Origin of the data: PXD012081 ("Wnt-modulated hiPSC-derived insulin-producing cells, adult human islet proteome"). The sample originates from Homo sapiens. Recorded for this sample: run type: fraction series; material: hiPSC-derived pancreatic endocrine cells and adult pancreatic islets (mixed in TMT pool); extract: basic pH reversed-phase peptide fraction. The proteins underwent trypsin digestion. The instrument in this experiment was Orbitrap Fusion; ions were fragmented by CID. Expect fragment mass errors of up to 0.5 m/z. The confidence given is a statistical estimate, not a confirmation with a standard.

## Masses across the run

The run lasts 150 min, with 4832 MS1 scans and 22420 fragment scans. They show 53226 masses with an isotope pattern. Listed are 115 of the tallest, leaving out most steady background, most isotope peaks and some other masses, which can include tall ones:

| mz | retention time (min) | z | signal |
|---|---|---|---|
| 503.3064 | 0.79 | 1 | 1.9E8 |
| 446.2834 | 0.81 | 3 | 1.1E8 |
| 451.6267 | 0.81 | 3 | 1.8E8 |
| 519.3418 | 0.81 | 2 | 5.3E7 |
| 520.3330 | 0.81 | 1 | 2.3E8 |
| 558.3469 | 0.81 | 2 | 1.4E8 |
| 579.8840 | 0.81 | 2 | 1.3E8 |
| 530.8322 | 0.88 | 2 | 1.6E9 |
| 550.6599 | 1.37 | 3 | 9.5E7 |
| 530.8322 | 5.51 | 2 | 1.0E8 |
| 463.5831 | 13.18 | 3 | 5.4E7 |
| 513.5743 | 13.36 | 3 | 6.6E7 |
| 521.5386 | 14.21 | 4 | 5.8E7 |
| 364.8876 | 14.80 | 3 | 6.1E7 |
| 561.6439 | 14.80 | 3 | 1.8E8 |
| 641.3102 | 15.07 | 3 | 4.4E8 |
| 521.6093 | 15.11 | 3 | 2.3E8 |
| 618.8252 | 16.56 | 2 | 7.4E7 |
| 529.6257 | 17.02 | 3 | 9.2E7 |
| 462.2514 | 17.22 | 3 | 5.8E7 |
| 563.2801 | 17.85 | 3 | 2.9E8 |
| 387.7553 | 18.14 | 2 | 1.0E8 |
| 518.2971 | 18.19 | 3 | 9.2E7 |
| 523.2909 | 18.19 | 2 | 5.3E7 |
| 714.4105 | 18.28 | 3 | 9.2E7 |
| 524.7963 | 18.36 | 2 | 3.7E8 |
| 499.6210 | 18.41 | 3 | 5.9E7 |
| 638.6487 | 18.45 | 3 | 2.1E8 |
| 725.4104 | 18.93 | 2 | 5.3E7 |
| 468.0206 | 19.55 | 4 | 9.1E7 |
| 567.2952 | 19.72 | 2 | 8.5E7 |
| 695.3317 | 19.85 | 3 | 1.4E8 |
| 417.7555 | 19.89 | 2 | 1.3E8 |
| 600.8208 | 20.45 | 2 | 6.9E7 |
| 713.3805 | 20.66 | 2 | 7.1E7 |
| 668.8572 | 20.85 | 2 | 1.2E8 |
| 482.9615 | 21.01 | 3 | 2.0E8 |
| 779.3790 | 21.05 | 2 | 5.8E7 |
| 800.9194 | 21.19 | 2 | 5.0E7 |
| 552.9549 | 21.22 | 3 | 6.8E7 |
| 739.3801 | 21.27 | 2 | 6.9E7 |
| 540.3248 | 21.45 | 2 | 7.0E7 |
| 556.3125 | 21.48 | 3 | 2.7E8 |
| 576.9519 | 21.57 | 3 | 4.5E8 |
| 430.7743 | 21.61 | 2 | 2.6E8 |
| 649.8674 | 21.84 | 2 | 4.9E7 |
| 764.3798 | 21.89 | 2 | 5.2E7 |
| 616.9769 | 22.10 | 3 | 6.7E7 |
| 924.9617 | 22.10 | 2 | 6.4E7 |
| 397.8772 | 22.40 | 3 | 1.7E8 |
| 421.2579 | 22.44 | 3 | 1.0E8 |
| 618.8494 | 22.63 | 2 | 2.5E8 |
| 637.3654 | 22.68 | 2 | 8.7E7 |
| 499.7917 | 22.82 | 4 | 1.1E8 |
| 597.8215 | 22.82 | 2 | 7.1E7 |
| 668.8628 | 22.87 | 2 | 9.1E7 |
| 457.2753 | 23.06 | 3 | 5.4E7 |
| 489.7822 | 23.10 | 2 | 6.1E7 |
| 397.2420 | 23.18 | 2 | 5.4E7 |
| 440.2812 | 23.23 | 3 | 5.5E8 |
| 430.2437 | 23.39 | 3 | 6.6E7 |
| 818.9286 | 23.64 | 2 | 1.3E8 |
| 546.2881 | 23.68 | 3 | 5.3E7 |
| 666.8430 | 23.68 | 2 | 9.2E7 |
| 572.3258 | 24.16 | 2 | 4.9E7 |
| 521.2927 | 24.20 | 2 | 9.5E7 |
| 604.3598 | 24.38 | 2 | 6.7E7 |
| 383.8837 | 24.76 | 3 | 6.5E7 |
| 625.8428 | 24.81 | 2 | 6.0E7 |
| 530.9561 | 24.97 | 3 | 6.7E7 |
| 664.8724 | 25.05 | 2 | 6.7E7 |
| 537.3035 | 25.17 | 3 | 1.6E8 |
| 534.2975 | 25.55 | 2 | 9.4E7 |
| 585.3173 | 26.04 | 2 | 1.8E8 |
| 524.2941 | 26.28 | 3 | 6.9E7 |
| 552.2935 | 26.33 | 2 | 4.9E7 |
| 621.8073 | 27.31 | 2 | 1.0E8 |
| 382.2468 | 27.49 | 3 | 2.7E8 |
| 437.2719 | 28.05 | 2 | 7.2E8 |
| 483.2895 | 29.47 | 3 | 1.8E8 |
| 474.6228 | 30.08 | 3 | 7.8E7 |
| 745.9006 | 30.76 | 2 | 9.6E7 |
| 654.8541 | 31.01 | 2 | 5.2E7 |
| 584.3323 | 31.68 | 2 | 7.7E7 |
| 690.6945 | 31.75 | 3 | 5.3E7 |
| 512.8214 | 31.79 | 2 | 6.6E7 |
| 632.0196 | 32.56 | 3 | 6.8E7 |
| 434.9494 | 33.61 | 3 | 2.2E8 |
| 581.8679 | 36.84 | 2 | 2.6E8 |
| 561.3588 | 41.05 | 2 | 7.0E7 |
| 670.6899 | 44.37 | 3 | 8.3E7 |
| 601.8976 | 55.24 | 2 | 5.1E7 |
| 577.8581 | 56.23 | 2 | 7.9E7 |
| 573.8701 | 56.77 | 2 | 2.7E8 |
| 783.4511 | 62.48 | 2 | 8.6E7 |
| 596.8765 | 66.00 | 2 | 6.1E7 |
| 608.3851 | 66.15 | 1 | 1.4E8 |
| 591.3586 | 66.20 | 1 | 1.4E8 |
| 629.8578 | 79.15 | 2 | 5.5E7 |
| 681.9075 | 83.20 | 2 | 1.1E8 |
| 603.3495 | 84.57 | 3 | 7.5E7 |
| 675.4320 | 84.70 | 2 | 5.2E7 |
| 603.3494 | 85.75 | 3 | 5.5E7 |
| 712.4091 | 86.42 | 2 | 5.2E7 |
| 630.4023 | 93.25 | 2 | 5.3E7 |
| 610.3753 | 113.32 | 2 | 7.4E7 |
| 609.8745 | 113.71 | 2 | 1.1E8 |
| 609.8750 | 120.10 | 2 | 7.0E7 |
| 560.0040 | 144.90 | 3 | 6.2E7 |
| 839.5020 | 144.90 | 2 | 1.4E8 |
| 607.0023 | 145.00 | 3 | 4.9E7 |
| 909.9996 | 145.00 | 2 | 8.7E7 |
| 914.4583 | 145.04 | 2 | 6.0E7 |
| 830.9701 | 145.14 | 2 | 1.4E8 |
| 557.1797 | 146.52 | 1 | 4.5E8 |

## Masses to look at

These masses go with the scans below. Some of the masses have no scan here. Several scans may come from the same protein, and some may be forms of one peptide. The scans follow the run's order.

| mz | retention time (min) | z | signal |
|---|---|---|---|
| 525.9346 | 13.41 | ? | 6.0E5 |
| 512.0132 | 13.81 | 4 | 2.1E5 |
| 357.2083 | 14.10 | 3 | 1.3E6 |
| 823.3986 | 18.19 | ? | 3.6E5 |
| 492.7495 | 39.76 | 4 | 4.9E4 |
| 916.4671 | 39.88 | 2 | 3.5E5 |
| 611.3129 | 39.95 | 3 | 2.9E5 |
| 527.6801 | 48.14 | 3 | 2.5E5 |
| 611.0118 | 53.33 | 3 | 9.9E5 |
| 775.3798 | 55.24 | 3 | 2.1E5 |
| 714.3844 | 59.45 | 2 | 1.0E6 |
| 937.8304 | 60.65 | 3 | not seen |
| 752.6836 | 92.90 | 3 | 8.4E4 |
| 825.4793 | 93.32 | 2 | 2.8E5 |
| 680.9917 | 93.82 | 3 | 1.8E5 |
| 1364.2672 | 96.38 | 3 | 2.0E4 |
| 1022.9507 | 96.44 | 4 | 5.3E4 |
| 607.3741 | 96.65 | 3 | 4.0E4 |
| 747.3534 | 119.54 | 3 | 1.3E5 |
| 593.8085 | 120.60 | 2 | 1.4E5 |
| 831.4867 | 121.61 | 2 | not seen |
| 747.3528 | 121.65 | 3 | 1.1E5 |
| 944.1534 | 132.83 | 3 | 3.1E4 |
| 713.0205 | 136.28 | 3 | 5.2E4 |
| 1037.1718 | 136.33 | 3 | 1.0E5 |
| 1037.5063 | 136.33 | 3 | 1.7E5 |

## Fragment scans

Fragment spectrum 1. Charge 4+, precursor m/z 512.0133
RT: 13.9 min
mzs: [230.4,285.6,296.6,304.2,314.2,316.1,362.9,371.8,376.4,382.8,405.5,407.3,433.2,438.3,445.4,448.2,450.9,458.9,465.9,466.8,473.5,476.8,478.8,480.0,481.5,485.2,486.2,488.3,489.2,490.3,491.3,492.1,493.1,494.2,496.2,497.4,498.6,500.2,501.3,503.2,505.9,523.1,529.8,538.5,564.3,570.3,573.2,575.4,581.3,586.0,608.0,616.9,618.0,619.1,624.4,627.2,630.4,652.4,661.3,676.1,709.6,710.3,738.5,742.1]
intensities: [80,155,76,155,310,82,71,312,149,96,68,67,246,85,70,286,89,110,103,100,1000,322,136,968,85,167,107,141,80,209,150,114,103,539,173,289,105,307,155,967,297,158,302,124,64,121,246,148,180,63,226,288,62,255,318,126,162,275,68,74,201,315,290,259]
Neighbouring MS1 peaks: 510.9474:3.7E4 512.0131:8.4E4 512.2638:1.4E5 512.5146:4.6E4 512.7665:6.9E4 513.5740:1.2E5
Interpretation: [TMT6plex]-DENK[TMT6plex]LSSAN[Deamidated]GHEER
Confidence: 0.99
Fragment annotation: 304.2 -> y2, 314.2 -> y5(2+), 371.8 -> y6(2+), 407.3 -> y7(2+), 433.2 -> y3, 450.9 -> y8(2+), 473.5 -> b4(2+), 494.2 -> y9(2+), 529.8 -> b5(2+), 570.3 -> y4, 616.9 -> b7(2+), 624.4 -> b13(3+), 627.2 -> y5, 652.4 -> b8(2+), 710.3 -> b9(2+), 738.5 -> b10(2+), 742.1 -> y6

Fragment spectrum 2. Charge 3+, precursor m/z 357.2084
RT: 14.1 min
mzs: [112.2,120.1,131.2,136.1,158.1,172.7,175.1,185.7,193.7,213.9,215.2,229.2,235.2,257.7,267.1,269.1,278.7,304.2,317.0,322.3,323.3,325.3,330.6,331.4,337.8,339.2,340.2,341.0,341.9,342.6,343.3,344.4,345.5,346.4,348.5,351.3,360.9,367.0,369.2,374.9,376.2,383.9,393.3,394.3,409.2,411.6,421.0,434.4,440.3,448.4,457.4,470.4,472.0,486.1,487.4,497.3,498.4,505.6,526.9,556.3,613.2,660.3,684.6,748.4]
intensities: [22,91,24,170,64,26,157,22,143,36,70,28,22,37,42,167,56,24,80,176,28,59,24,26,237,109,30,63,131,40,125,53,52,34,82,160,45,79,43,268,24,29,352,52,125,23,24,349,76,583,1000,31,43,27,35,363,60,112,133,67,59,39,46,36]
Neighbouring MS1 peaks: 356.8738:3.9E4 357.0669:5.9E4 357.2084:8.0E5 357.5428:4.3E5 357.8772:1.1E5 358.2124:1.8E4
Interpretation: [TMT6plex]-RAGYAFR
Confidence: 0.99
Fragment annotation: 120.1 -> imm. F, 136.1 -> imm. Y, 175.1 -> y1, 193.7 -> b1(2+), 278.7 -> y4(2+), 322.3 -> y2, 339.2 -> b4(2+), 351.3 -> prec-H2O(3+), 374.9 -> b5(2+), 393.3 -> y3, 394.3 -> y3 iso1, 448.4 -> b6(2+), 457.4 -> b2, 497.3 -> b3-NH3, 498.4 -> b3-NH3 iso1, 556.3 -> y4, 748.4 -> b5

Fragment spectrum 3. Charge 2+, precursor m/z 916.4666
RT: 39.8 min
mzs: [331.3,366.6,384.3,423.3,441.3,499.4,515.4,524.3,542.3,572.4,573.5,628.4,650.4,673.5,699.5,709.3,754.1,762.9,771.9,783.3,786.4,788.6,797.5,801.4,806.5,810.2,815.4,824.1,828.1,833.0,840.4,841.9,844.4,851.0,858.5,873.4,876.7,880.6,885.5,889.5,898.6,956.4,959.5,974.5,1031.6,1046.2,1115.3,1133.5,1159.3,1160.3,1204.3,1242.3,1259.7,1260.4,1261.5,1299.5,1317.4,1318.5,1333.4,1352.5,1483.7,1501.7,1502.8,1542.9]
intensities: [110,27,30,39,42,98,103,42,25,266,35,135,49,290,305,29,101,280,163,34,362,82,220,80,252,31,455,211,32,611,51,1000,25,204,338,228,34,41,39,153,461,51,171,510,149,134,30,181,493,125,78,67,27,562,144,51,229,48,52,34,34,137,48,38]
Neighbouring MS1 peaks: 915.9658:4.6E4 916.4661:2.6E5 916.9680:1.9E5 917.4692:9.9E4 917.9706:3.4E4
Interpretation: [TMT6plex]-TPAEASSTGQTGPQSAL
Confidence: 0.99
Fragment annotation: 331.3 -> b1, 499.4 -> b3, 515.4 -> y5, 572.4 -> y6, 573.5 -> y6 iso1, 628.4 -> b4, 673.5 -> y7, 699.5 -> b5, 783.3 -> y8-H2O, 786.4 -> b6, 801.4 -> y8, 840.4 -> y9-H2O, 858.5 -> y9, 873.4 -> b7, 956.4 -> b8-H2O, 959.5 -> y10, 974.5 -> b8, 1031.6 -> b9, 1133.5 -> y12, 1260.4 -> b11, 1261.5 -> b11 iso1, 1483.7 -> y16-H2O, 1501.7 -> y16, 1502.8 -> y16 iso1, 1542.9 -> b14

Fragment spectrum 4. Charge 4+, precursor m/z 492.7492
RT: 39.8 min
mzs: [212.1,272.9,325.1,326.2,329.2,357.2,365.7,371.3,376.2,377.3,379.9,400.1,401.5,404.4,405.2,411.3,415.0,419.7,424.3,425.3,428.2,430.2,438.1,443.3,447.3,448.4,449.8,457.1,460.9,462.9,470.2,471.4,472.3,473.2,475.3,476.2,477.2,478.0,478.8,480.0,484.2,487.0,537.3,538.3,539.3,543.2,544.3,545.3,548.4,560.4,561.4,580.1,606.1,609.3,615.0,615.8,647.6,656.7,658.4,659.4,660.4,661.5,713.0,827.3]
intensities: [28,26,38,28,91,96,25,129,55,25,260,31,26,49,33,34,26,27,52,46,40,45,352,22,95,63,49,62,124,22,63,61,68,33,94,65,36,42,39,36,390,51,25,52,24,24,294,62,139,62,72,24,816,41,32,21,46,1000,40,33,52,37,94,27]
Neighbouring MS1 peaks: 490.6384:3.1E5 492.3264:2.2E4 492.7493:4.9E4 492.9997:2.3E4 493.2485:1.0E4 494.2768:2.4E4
Interpretation: [TMT6plex]-SLNITDNC[Carbamidomethyl]VIHC[Carbamidomethyl]HR
Confidence: 0.98
Fragment annotation: 329.2 -> b4(2+), 379.9 -> b5(2+), 430.2 -> b2, 438.1 -> y10(3+), 472.3 -> y3, 544.3 -> b3, 545.3 -> b3 iso1, 548.4 -> y8(2+), 606.1 -> y9(2+), 609.3 -> y4, 656.7 -> y10(2+), 713.0 -> y11(2+)

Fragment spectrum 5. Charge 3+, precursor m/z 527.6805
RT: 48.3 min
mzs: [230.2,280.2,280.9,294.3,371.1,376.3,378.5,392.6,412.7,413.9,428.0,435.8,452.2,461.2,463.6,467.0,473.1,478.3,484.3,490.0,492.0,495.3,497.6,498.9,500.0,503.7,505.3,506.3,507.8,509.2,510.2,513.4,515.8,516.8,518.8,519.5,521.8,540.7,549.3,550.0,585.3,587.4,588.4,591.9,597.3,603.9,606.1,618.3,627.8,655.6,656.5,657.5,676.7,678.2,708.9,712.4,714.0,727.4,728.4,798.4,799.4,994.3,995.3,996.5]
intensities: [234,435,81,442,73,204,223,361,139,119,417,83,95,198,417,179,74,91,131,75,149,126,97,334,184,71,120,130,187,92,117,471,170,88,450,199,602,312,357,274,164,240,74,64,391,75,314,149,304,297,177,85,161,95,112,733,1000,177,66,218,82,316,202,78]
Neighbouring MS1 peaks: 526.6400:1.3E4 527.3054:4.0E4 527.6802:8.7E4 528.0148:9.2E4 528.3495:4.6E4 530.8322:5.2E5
Interpretation: [TMT6plex]-K[TMT6plex]PVAAATIVPR
Confidence: 0.99
Fragment annotation: 294.3 -> b1(2+), 371.1 -> y3, 392.6 -> b3(2+), 428.0 -> b4(2+), 463.6 -> b5(2+), 484.3 -> y4, 497.6 -> y10(2+), 498.9 -> b6(2+), 521.8 -> prec-H2O(3+), 549.3 -> b7(2+), 585.3 -> y5, 587.4 -> b1, 588.4 -> b1 iso1, 606.1 -> b8(2+), 655.6 -> b9(2+), 727.4 -> y7, 728.4 -> y7 iso1, 798.4 -> y8, 799.4 -> y8 iso1, 994.3 -> y10, 995.3 -> y10 iso1

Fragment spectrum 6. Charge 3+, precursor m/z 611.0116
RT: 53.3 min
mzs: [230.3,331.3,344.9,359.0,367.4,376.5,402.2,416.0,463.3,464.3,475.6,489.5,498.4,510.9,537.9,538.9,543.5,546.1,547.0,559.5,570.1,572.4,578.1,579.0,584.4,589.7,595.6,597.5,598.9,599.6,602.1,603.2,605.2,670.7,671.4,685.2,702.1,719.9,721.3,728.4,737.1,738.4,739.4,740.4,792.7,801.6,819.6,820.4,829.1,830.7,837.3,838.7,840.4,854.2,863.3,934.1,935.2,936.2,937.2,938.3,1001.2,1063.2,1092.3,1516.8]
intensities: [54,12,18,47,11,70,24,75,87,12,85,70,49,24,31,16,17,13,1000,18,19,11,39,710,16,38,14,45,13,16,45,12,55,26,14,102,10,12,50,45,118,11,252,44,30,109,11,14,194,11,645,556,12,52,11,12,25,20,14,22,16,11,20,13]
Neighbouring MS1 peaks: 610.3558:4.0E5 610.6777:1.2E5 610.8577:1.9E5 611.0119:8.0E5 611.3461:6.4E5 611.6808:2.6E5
Interpretation: [TMT6plex]-EK[TMT6plex]NFDEFSK[TMT6plex]
Confidence: 0.99
Fragment annotation: 416.0 -> b3(2+), 463.3 -> y2, 464.3 -> y2 iso1, 489.5 -> b4(2+), 537.9 -> b5-H2O(2+), 547.0 -> b5(2+), 605.2 -> prec-H2O(3+), 685.2 -> b7(2+), 721.3 -> y4-H2O, 737.1 -> y8(2+), 739.4 -> y4, 740.4 -> y4 iso1, 837.3 -> y5-NH3, 854.2 -> y5

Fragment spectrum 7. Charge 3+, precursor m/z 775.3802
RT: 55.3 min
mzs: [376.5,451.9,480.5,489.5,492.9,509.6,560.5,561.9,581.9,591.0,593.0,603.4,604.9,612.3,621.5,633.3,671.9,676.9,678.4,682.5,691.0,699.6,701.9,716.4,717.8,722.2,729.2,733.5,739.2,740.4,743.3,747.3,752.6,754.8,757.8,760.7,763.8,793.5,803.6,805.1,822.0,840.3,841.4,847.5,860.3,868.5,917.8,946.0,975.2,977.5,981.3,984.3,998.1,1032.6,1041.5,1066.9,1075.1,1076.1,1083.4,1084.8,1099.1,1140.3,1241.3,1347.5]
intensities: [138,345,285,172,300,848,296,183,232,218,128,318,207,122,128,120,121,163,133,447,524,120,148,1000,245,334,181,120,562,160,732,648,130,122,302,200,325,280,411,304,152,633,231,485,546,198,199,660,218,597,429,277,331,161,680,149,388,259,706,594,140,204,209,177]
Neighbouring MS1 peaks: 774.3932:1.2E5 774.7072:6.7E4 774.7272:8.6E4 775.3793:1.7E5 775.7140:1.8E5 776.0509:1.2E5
Interpretation: [TMT6plex]-NMQLPNGVTYHTGTYQDR
Confidence: 0.99
Fragment annotation: 489.5 -> y8(2+), 561.9 -> y9-H2O(2+), 593.0 -> b9(2+), 603.4 -> b3, 621.5 -> y10(2+), 682.5 -> y5, 699.6 -> y12(2+), 716.4 -> b4, 739.2 -> y6, 740.4 -> y6 iso1, 743.3 -> b11(2+), 793.5 -> b12(2+), 805.1 -> y14(2+), 822.0 -> b13(2+), 840.3 -> y7, 841.4 -> y7 iso1, 977.5 -> y8, 1347.5 -> b10

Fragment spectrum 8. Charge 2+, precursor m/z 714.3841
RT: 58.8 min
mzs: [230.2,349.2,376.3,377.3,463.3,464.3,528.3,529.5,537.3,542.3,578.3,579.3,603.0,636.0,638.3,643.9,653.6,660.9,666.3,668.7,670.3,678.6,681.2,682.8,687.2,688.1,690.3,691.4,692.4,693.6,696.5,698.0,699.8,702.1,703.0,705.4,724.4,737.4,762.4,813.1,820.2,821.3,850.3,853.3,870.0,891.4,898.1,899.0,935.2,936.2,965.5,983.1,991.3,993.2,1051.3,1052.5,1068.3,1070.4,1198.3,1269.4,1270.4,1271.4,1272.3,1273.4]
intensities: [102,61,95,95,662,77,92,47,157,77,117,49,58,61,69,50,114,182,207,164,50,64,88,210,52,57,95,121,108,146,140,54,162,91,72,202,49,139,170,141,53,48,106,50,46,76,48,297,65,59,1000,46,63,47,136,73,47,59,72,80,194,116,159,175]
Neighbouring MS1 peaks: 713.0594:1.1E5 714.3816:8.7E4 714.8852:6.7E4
Interpretation: [TMT6plex]-FC[Carbamidomethyl]EALDSK[TMT6plex]
Confidence: 0.99
Fragment annotation: 349.2 -> a1, 376.3 -> y1, 463.3 -> y2, 464.3 -> y2 iso1, 537.3 -> b2, 578.3 -> y3, 579.3 -> y3 iso1, 638.3 -> a3, 666.3 -> b3, 691.4 -> y4, 705.4 -> prec-H2O(2+), 737.4 -> b4, 762.4 -> y5, 891.4 -> y6, 965.5 -> b6, 1052.5 -> b7

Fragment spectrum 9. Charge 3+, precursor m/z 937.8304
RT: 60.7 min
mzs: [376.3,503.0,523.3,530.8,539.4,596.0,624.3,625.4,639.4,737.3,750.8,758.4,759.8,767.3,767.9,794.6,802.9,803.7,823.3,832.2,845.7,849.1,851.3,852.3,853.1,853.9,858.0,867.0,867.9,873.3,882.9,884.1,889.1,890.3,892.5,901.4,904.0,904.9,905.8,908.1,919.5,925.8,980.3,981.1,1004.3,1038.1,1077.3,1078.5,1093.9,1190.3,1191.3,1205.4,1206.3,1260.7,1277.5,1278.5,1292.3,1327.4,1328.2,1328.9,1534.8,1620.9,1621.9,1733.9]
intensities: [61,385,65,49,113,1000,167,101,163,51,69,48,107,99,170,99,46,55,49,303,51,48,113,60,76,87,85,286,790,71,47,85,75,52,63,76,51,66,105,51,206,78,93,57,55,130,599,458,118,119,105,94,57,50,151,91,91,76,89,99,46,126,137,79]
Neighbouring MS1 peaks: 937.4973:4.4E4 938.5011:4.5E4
Interpretation: [TMT6plex]-SK[TMT6plex]SQDADSPGSSGAPENLTFK[TMT6plex] via the M+1 peak
Confidence: 0.65
Also possible: [TMT6plex]-SK[TMT6plex]SQDADSPGSSGAPEN[Deamidated]LTFK[TMT6plex], 0.30
Fragment annotation (best match): 376.3 -> y1, 503.0 -> b5(2+), 523.3 -> y2, 539.4 -> y7(2+), 596.0 -> b7(2+), 624.3 -> y3, 639.4 -> b8(2+), 737.3 -> y4, 750.8 -> b11-H2O(2+), 758.4 -> y13-H2O(2+), 759.8 -> b11(2+), 767.3 -> y13(2+), 794.6 -> b12-H2O(2+) or b12-NH3(2+), 832.2 -> y20(3+) or b13(2+), 851.3 -> y5, 852.3 -> y5 iso1, 867.9 -> b14(2+), 904.0 -> y16(2+), 980.3 -> y6 or b16(2+), 1004.3 -> b5, 1077.3 -> y7, 1078.5 -> y7 iso1, 1093.9 -> b18(2+), 1190.3 -> b7, 1191.3 -> b7 iso1, 1205.4 -> y9, 1206.3 -> y9 iso1, 1277.5 -> b8, 1278.5 -> b8 iso1, 1733.9 -> b14

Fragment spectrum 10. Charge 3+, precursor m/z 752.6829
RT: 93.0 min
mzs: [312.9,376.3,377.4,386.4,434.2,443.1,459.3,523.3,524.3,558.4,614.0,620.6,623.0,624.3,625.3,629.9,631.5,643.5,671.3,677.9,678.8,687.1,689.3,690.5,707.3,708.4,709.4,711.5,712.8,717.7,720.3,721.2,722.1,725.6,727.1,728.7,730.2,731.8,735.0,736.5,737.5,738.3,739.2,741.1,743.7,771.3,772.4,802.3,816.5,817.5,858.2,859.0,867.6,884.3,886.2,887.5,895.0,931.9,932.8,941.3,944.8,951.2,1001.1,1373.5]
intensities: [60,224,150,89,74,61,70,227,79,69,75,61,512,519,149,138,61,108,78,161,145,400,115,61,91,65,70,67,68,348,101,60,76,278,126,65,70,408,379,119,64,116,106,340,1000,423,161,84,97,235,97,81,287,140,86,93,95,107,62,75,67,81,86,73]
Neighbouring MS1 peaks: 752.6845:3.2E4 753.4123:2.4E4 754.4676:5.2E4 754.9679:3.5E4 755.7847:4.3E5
Interpretation: [TMT6plex]-DM[Oxidation]C[Carbamidomethyl]SFDNEQLFTM[Oxidation]K[TMT6plex]
Confidence: 0.99
Fragment annotation: 376.3 -> y1, 386.4 -> y4(2+), 523.3 -> y2, 524.3 -> y2 iso1, 558.4 -> b7(2+), 623.0 -> b8(2+), 624.3 -> y3, 625.3 -> y3 iso1, 677.9 -> b9-H2O(2+), 687.1 -> b9(2+), 743.7 -> b10(2+), 771.3 -> y4, 772.4 -> y4 iso1, 867.6 -> b12(2+), 886.2 -> b5, 931.9 -> b13-H2O(2+)

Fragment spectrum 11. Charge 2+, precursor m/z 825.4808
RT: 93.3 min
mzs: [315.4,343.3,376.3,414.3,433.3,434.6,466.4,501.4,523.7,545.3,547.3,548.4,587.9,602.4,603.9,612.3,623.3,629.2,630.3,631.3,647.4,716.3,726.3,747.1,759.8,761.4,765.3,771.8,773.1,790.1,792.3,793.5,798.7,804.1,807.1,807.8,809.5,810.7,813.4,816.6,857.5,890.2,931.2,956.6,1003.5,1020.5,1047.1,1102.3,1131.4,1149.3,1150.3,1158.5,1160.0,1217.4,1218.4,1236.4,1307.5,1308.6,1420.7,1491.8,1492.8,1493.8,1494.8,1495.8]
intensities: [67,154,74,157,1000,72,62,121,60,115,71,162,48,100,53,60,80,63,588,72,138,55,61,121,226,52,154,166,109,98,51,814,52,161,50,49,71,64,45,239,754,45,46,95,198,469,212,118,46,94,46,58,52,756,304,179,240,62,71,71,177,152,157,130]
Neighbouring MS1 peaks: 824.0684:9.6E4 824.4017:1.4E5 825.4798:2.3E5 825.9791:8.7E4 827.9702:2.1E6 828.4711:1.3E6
Interpretation: [TMT6plex]-LASEYPIVDGK[TMT6plex]
Confidence: 0.99
Fragment annotation: 315.4 -> a1, 343.3 -> b1, 376.3 -> y1, 414.3 -> b2, 433.3 -> y2, 501.4 -> b3, 548.4 -> y3, 602.4 -> a4, 612.3 -> b4-H2O, 630.3 -> b4, 631.3 -> b4 iso1, 647.4 -> y4, 793.5 -> b5, 816.6 -> prec-H2O(2+), 857.5 -> y6, 1003.5 -> b7, 1020.5 -> y7, 1236.4 -> y9, 1307.5 -> y10, 1308.6 -> y10 iso1

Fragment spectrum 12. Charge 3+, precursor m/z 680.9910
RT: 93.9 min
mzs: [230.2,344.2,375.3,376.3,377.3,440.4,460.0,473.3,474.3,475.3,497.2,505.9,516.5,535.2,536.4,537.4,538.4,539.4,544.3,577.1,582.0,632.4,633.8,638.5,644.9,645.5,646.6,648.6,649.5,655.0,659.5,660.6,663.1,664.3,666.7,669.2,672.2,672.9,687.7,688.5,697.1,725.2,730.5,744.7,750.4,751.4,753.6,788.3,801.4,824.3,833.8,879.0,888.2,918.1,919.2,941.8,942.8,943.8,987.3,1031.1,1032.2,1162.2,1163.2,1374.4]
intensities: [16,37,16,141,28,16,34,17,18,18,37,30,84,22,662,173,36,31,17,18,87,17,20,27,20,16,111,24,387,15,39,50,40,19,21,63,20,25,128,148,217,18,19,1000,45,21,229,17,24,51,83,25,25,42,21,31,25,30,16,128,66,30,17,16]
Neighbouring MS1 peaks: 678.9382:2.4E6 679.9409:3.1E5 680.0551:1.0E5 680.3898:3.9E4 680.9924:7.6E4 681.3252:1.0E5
Interpretation: [TMT6plex]-NDDDNDIMETLC[Carbamidomethyl]K[TMT6plex]
Confidence: 0.99
Fragment annotation: 344.2 -> b1, 376.3 -> y1, 377.3 -> y1 iso1, 460.0 -> b6(2+), 505.9 -> y6(2+), 516.5 -> b7(2+), 536.4 -> y2, 537.4 -> y2 iso1, 582.0 -> b8(2+), 646.6 -> b9(2+), 649.5 -> y3, 672.2 -> b4-NH3, 687.7 -> b10-H2O(2+), 697.1 -> b10(2+), 744.7 -> b11-H2O(2+), 750.4 -> y4, 751.4 -> y4 iso1, 753.6 -> b11(2+), 824.3 -> b12-H2O(2+), 833.8 -> b12(2+), 918.1 -> b6, 919.2 -> b6 iso1, 1031.1 -> b7, 1032.2 -> b7 iso1

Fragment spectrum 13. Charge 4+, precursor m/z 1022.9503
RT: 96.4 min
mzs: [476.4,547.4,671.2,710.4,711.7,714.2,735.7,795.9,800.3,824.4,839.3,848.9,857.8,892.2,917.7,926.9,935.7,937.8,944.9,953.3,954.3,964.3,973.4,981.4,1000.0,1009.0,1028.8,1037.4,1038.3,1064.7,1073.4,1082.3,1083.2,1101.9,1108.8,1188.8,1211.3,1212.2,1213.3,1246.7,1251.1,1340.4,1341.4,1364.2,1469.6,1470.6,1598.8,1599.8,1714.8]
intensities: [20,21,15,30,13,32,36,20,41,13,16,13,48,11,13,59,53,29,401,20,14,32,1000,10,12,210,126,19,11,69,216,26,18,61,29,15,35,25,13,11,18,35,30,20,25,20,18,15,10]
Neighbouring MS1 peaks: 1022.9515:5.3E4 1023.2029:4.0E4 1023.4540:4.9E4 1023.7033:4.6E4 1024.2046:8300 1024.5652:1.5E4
Interpretation: [TMT6plex]-FVAYNEEEEEEDC[Carbamidomethyl]SLAGPNSYPGSTGAAVGAHDAC[Carbamidomethyl]R
Confidence: 0.90
Fragment annotation: 547.4 -> b3, 953.3 -> b6, 954.3 -> b6 iso1, 973.4 -> y20(2+), 1064.7 -> y22(2+), 1073.4 -> b16(2+), 1082.3 -> b7, 1083.2 -> b7 iso1, 1108.8 -> y23(2+), 1211.3 -> b8, 1212.2 -> b8 iso1, 1340.4 -> b9, 1341.4 -> b9 iso1, 1469.6 -> b10, 1470.6 -> b10 iso1

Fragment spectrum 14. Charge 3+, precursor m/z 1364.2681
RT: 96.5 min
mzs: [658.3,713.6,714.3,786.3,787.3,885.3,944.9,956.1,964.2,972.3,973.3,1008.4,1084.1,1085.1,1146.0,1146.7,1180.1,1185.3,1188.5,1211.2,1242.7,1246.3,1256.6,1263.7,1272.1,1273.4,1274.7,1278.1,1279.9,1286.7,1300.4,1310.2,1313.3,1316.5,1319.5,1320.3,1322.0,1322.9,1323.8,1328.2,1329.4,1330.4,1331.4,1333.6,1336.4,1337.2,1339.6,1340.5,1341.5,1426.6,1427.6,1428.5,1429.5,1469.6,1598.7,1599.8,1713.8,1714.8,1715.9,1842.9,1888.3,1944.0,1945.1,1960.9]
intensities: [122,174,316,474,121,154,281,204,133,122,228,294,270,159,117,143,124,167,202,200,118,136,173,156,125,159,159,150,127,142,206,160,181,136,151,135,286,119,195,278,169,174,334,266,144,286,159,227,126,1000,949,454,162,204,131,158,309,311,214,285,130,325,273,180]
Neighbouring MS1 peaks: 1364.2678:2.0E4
Interpretation: [TMT6plex]-FVAYNEEEEEEDC[Carbamidomethyl]SLAGPNSYPGSTGAAVGAHDAC[Carbamidomethyl]R via the M+2 peak
Confidence: 0.90
Fragment annotation: 658.3 -> y5, 714.3 -> y15(2+), 786.3 -> y7, 787.3 -> y7 iso1, 885.3 -> y8, 944.9 -> y19(2+), 973.3 -> y20(2+), 1008.4 -> y21(2+), 1185.3 -> y12, 1188.5 -> y24(2+), 1246.3 -> y25(2+), 1340.5 -> b9, 1341.5 -> b9 iso1, 1426.6 -> y15, 1427.6 -> y15 iso1, 1469.6 -> b10, 1598.7 -> b11, 1599.8 -> b11 iso1, 1713.8 -> b12, 1714.8 -> b12 iso1, 1960.9 -> b14

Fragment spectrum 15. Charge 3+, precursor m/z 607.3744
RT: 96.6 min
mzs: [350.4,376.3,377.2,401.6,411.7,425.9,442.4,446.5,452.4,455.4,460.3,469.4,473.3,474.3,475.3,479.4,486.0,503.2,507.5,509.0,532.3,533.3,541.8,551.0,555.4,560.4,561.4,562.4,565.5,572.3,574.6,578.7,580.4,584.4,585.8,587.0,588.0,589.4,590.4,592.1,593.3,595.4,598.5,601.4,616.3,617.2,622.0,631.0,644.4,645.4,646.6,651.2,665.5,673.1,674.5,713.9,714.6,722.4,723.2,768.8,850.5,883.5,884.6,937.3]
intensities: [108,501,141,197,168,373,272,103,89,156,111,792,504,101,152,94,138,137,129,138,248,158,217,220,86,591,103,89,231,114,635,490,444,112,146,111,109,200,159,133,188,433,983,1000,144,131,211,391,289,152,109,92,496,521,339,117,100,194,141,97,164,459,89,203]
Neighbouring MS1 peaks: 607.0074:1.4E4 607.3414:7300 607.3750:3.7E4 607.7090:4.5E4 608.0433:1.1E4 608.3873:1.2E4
Interpretation: [TMT6plex]-VSLSPHSPLLSPK[TMT6plex]
Confidence: 0.99
Fragment annotation: 376.3 -> y1, 377.2 -> y1 iso1, 425.9 -> b6(2+), 442.4 -> y6(2+), 469.4 -> b7(2+), 473.3 -> y2, 474.3 -> y2 iso1, 486.0 -> y7(2+), 560.4 -> y3, 561.4 -> y3 iso1, 574.6 -> b9(2+), 601.4 -> prec-H2O(3+), 616.3 -> b4, 631.0 -> b10(2+), 665.5 -> b11-H2O(2+), 673.1 -> y4, 674.5 -> b11(2+), 850.5 -> b6, 883.5 -> y6, 884.6 -> y6 iso1

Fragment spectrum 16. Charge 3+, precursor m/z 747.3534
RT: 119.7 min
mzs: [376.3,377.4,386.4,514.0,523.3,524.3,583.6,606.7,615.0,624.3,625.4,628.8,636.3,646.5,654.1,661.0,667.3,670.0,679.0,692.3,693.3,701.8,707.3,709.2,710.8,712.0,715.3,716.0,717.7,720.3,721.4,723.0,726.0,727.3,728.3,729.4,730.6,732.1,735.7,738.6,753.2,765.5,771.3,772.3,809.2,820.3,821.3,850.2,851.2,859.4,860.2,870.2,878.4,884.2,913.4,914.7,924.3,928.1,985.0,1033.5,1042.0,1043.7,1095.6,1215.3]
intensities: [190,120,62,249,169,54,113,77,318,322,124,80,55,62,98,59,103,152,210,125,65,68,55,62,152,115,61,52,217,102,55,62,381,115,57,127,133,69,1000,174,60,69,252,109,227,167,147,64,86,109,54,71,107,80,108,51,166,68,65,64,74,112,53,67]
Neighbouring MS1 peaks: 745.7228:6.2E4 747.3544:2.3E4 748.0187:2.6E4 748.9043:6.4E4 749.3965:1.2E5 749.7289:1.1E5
Relative to scan 10, this peptide measures about 15.99 Da lighter. Shared peaks include scan 10's y1, y2, y3, y4 and y4(2+). Moved by the same mass, divided by the ion's charge: that scan's b5 to 870.2, b8(2+) to 615.0, b9(2+) to 679.0, b10(2+) to 735.7, b12(2+) to 859.4.
Interpretation: [TMT6plex]-DMC[Carbamidomethyl]SFDNEQLFTM[Oxidation]K[TMT6plex]
Confidence: 0.99
Fragment annotation: 376.3 -> y1, 386.4 -> y4(2+), 523.3 -> y2, 524.3 -> y2 iso1, 615.0 -> b8(2+), 624.3 -> y3, 625.4 -> y3 iso1, 636.3 -> b3, 670.0 -> b9-H2O(2+), 679.0 -> b9(2+), 726.0 -> b10-H2O(2+), 735.7 -> b10(2+), 771.3 -> y4, 772.3 -> y4 iso1, 809.2 -> b11(2+), 859.4 -> b12(2+), 870.2 -> b5

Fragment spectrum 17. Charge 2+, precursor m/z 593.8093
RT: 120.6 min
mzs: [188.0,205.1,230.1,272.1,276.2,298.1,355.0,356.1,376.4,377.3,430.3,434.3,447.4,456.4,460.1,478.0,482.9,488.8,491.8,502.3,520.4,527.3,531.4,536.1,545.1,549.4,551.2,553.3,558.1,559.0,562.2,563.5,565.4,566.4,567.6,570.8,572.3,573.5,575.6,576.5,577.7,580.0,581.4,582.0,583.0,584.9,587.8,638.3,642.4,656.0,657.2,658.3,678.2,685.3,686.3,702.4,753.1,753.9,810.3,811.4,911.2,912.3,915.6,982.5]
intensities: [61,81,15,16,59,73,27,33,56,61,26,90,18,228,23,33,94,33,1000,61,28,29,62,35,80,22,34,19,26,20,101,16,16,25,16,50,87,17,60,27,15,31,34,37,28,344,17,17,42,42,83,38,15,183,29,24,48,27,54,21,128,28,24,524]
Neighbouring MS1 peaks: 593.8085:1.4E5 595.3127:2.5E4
Interpretation: [TMT6plex]-FGPPGPEAW
Confidence: 0.99
Fragment annotation: 205.1 -> y1, 276.2 -> y2, 377.3 -> b1, 434.3 -> b2, 502.3 -> y4, 531.4 -> b3, 584.9 -> prec-H2O(2+), 685.3 -> b5, 686.3 -> b5 iso1, 810.3 -> y8, 811.4 -> y8 iso1, 911.2 -> b7, 912.3 -> b7 iso1, 982.5 -> b8

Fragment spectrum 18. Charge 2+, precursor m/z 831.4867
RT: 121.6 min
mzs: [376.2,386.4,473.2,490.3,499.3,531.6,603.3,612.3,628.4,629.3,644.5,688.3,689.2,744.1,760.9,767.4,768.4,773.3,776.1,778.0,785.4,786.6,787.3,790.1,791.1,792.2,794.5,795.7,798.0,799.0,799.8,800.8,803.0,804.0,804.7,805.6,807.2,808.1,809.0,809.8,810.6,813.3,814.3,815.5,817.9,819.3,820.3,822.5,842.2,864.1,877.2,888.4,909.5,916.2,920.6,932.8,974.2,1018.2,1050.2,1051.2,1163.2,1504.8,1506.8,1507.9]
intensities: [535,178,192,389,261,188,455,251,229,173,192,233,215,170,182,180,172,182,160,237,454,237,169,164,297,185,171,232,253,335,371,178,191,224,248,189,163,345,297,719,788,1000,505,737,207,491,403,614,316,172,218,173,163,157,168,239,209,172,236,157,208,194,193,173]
Interpretation: [TMT6plex]-VAMLSGALENAK[TMT6plex]
Confidence: 0.50
Also possible: [TMT6plex]-C[Carbamidomethyl]IWSTPK[TMT6plex]RR, 0.10; anything else, 0.40
Fragment annotation (best match): 376.2 -> y1, 644.5 -> b4, 822.5 -> prec-H2O(2+)

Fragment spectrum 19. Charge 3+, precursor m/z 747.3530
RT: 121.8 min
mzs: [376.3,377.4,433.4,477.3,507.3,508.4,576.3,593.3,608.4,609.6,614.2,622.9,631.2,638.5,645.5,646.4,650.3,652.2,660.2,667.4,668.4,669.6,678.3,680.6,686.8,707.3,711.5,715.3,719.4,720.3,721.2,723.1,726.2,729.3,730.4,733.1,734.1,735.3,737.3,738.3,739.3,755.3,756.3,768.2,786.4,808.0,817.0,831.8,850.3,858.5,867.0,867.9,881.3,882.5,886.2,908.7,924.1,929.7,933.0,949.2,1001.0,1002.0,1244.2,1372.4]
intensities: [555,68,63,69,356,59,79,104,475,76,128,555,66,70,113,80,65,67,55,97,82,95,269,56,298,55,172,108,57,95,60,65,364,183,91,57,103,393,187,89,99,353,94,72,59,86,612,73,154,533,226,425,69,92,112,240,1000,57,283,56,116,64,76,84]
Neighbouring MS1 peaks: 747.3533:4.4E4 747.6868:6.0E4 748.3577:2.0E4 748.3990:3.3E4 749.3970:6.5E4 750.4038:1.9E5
Against scan 10, the neutral mass is about 15.99 Da lighter. Shared peaks include scan 10's b5, b8(2+), b9(2+) and y1. Moved by the same mass: scan 10's y2 to 507.3, y3 to 608.4, y4 to 755.3.
Interpretation: [TMT6plex]-DM[Oxidation]C[Carbamidomethyl]SFDNEQLFTMK[TMT6plex]
Confidence: 0.99
Fragment annotation: 376.3 -> y1, 377.4 -> y1 iso1, 507.3 -> y2, 508.4 -> y2 iso1, 608.4 -> y3, 622.9 -> b8(2+), 652.2 -> b3, 686.8 -> b9(2+), 737.3 -> y4-H2O, 738.3 -> y4-H2O iso1, 739.3 -> b4, 755.3 -> y4, 756.3 -> y4 iso1, 808.0 -> b11-H2O(2+), 817.0 -> b11(2+), 850.3 -> y5-H2O, 858.5 -> b12-H2O(2+), 886.2 -> b5, 924.1 -> b13-H2O(2+), 933.0 -> b13(2+), 1372.4 -> b9

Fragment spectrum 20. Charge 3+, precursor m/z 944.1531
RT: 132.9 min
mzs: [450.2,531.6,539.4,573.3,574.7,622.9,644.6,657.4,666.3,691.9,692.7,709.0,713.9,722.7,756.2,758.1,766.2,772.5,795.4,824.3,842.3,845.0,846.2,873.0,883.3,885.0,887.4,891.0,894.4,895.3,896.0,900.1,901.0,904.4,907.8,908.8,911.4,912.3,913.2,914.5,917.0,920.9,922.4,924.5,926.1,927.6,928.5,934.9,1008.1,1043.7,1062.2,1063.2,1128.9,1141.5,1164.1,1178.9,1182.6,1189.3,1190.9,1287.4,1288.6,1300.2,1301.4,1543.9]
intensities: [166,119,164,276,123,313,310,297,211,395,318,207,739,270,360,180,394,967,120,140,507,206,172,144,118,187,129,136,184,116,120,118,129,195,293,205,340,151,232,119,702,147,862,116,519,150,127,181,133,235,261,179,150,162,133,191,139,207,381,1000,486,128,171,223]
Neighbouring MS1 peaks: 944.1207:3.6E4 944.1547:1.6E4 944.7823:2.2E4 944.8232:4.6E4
Interpretation: [TMT6plex]-EN[Deamidated]FC[Carbamidomethyl]NIHVSLVPQPSSTGEQK[TMT6plex]
Confidence: 0.50
Also possible: [TMT6plex]-ENFC[Carbamidomethyl]N[Deamidated]IHVSLVPQPSSTGEQK[TMT6plex], 0.45
Fragment annotation (best match): 573.3 -> b7(2+), 622.9 -> b8(2+), 644.6 -> y10(2+), 666.3 -> b9(2+), 713.9 -> b10-H2O(2+), 722.7 -> b10(2+), 772.5 -> b11(2+), 885.0 -> b13(2+), 924.5 -> b14-H2O(2+), 1164.1 -> b19(2+), 1287.4 -> y10, 1288.6 -> y10 iso1, 1543.9 -> b11

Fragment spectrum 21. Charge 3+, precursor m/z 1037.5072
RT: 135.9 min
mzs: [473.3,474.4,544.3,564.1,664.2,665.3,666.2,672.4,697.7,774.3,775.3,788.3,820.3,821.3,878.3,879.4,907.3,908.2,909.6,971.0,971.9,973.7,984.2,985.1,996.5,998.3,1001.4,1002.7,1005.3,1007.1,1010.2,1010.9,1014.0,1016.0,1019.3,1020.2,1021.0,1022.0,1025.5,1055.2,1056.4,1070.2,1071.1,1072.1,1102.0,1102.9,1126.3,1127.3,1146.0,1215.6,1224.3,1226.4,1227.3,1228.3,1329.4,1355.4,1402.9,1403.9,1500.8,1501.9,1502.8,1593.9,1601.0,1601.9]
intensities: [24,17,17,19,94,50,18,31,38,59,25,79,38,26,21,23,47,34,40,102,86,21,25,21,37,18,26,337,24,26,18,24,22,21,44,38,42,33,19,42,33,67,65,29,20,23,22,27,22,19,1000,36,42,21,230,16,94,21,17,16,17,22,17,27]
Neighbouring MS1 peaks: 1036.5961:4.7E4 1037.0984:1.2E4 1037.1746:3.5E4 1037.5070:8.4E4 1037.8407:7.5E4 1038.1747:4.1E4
Interpretation: [TMT6plex]-TGLDASPLAADTSYYQGVYSRPIM[Oxidation]NSS via the M+1 peak
Confidence: 0.70
Also possible: [TMT6plex]-TGLDASPLAADTSYYQGVYSRP[Oxidation]IMNSS via the M+1 peak, 0.15
Fragment annotation (best match): 473.3 -> a3, 664.2 -> y6, 665.3 -> y6 iso1, 774.3 -> b6, 775.3 -> b6 iso1, 820.3 -> y7, 821.3 -> y7 iso1, 878.3 -> b15(2+), 907.3 -> y8, 908.2 -> y8 iso1, 971.0 -> b17(2+), 1070.2 -> y9, 1102.0 -> b19(2+), 1226.4 -> y11

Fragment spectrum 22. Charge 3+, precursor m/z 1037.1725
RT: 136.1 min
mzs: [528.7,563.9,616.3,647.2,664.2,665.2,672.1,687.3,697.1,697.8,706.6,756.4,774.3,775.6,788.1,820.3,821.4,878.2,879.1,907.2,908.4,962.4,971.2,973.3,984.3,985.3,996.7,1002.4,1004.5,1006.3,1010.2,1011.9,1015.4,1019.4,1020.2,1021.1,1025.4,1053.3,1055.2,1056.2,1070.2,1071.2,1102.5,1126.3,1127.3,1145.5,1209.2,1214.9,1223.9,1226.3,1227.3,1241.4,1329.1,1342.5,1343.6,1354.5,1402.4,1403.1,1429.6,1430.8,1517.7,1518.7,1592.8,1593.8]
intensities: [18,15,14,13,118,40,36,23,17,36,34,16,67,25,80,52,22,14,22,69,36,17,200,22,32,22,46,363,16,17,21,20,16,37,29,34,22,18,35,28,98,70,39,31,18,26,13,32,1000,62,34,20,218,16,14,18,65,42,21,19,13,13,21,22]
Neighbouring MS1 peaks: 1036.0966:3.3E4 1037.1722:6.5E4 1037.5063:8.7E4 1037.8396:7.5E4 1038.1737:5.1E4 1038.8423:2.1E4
Interpretation: [TMT6plex]-TGLDASPLAADTSYYQGVYSRPIM[Oxidation]NSS
Confidence: 0.99
Fragment annotation: 664.2 -> y6, 665.2 -> y6 iso1, 687.3 -> b5, 774.3 -> b6, 788.1 -> b14-H2O(2+) or b14-NH3(2+), 820.3 -> y7, 821.4 -> y7 iso1, 907.2 -> y8, 908.4 -> y8 iso1, 971.2 -> b17(2+), 984.3 -> b8, 985.3 -> b8 iso1, 1070.2 -> y9, 1071.2 -> y9 iso1, 1126.3 -> b10, 1127.3 -> b10 iso1, 1145.5 -> b20(2+), 1223.9 -> b21(2+), 1226.3 -> y11, 1227.3 -> y11 iso1, 1241.4 -> b11, 1329.1 -> b23(2+), 1429.6 -> b13, 1430.8 -> b13 iso1

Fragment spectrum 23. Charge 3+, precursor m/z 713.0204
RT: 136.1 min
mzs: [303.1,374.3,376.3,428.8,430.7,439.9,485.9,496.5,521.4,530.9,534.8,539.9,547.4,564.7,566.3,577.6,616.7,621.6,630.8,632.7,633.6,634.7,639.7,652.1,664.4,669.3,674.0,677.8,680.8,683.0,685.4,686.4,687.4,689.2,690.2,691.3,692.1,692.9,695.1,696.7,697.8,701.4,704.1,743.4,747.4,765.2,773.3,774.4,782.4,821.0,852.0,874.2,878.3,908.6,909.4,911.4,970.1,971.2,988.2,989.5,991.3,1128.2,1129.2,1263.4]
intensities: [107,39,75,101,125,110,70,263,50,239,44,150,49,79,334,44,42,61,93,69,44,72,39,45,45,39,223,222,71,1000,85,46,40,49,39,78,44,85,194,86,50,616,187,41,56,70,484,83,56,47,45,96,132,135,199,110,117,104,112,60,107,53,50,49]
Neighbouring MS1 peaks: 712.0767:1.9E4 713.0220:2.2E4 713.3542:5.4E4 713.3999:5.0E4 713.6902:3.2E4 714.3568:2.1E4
Interpretation: [TMT6plex]-SMVMSLLSANTPEEDQR
Confidence: 0.99
Fragment annotation: 303.1 -> y2, 530.9 -> b8-H2O(2+), 539.9 -> b8(2+), 566.3 -> b9-H2O(2+), 674.0 -> b11-H2O(2+), 677.8 -> y12-H2O(2+), 683.0 -> b11(2+), 765.2 -> b5, 773.3 -> y6, 774.4 -> y6 iso1, 874.2 -> y7, 878.3 -> b6, 911.4 -> y16(2+), 988.2 -> y8, 991.3 -> b7, 1263.4 -> b10

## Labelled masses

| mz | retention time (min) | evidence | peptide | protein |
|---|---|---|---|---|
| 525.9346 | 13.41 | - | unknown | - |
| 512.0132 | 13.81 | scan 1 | [TMT6plex]-DENK[TMT6plex]LSSAN[Deamidated]GHEER | RBM39 |
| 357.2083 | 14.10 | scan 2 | [TMT6plex]-RAGYAFR | MYO1B |
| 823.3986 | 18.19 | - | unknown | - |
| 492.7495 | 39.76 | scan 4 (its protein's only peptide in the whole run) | [TMT6plex]-SLNITDNC[Carbamidomethyl]VIHC[Carbamidomethyl]HR | TMUB2 (rests on one peptide) |
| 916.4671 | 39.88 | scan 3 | [TMT6plex]-TPAEASSTGQTGPQSAL | MRPS18B |
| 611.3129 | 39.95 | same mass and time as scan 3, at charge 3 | [TMT6plex]-TPAEASSTGQTGPQSAL | MRPS18B |
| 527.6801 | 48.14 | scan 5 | [TMT6plex]-K[TMT6plex]PVAAATIVPR | NACAD |
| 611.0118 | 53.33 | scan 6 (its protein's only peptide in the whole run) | [TMT6plex]-EK[TMT6plex]NFDEFSK[TMT6plex] | MED1 (rests on one peptide) |
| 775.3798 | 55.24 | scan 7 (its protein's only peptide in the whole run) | [TMT6plex]-NMQLPNGVTYHTGTYQDR | MED30 (rests on one peptide) |
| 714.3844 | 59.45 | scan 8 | [TMT6plex]-FC[Carbamidomethyl]EALDSK[TMT6plex] | ADGRL2 |
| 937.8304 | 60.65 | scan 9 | [TMT6plex]-SK[TMT6plex]SQDADSPGSSGAPENLTFK[TMT6plex] via the M+1 peak (uncertain) | AFDN |
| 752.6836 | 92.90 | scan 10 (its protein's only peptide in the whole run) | [TMT6plex]-DM[Oxidation]C[Carbamidomethyl]SFDNEQLFTM[Oxidation]K[TMT6plex] | PRKCI (rests on one peptide) |
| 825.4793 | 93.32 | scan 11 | [TMT6plex]-LASEYPIVDGK[TMT6plex] | HMGCS2 |
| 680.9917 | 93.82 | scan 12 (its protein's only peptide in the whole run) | [TMT6plex]-NDDDNDIMETLC[Carbamidomethyl]K[TMT6plex] | SFRP2 (rests on one peptide) |
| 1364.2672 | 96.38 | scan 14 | [TMT6plex]-FVAYNEEEEEEDC[Carbamidomethyl]SLAGPNSYPGSTGAAVGAHDAC[Carbamidomethyl]R via the M+2 peak | AFDN |
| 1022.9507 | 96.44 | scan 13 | [TMT6plex]-FVAYNEEEEEEDC[Carbamidomethyl]SLAGPNSYPGSTGAAVGAHDAC[Carbamidomethyl]R | AFDN |
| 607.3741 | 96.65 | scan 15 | [TMT6plex]-VSLSPHSPLLSPK[TMT6plex] | NACAD |
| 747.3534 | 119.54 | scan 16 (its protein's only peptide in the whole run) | [TMT6plex]-DMC[Carbamidomethyl]SFDNEQLFTM[Oxidation]K[TMT6plex] | PRKCI (rests on one peptide) |
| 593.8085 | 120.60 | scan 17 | [TMT6plex]-FGPPGPEAW | POLD1 |
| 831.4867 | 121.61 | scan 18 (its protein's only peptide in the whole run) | [TMT6plex]-VAMLSGALENAK[TMT6plex] (uncertain) | POC5, if the peptide is right (rests on one peptide) |
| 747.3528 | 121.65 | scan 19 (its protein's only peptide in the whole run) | [TMT6plex]-DM[Oxidation]C[Carbamidomethyl]SFDNEQLFTMK[TMT6plex] | PRKCI (rests on one peptide) |
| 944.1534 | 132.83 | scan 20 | [TMT6plex]-EN[Deamidated]FC[Carbamidomethyl]NIHVSLVPQPSSTGEQK[TMT6plex] (site uncertain) | CTPS1 |
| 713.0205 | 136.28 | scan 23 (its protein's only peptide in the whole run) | [TMT6plex]-SMVMSLLSANTPEEDQR | SMG9 (rests on one peptide) |
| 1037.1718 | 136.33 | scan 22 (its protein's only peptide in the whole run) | [TMT6plex]-TGLDASPLAADTSYYQGVYSRPIM[Oxidation]NSS | FOXA2 (rests on one peptide) |
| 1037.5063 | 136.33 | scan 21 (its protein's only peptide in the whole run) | [TMT6plex]-TGLDASPLAADTSYYQGVYSRPIM[Oxidation]NSS via the M+1 peak (site uncertain) | FOXA2 (rests on one peptide) |

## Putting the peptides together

- Scans 5 and 15: 2 peptides of NAC-alpha domain-containing protein 1 (NACAD, O15069). These scans cover residues 578-588 and 1297-1309 of its 1562 residues.
- Scans 9, 13 and 14: 2 peptides of Afadin (AFDN, P55196). These scans cover residues 1730-1765 and 1772-1792 of its 1824 residues.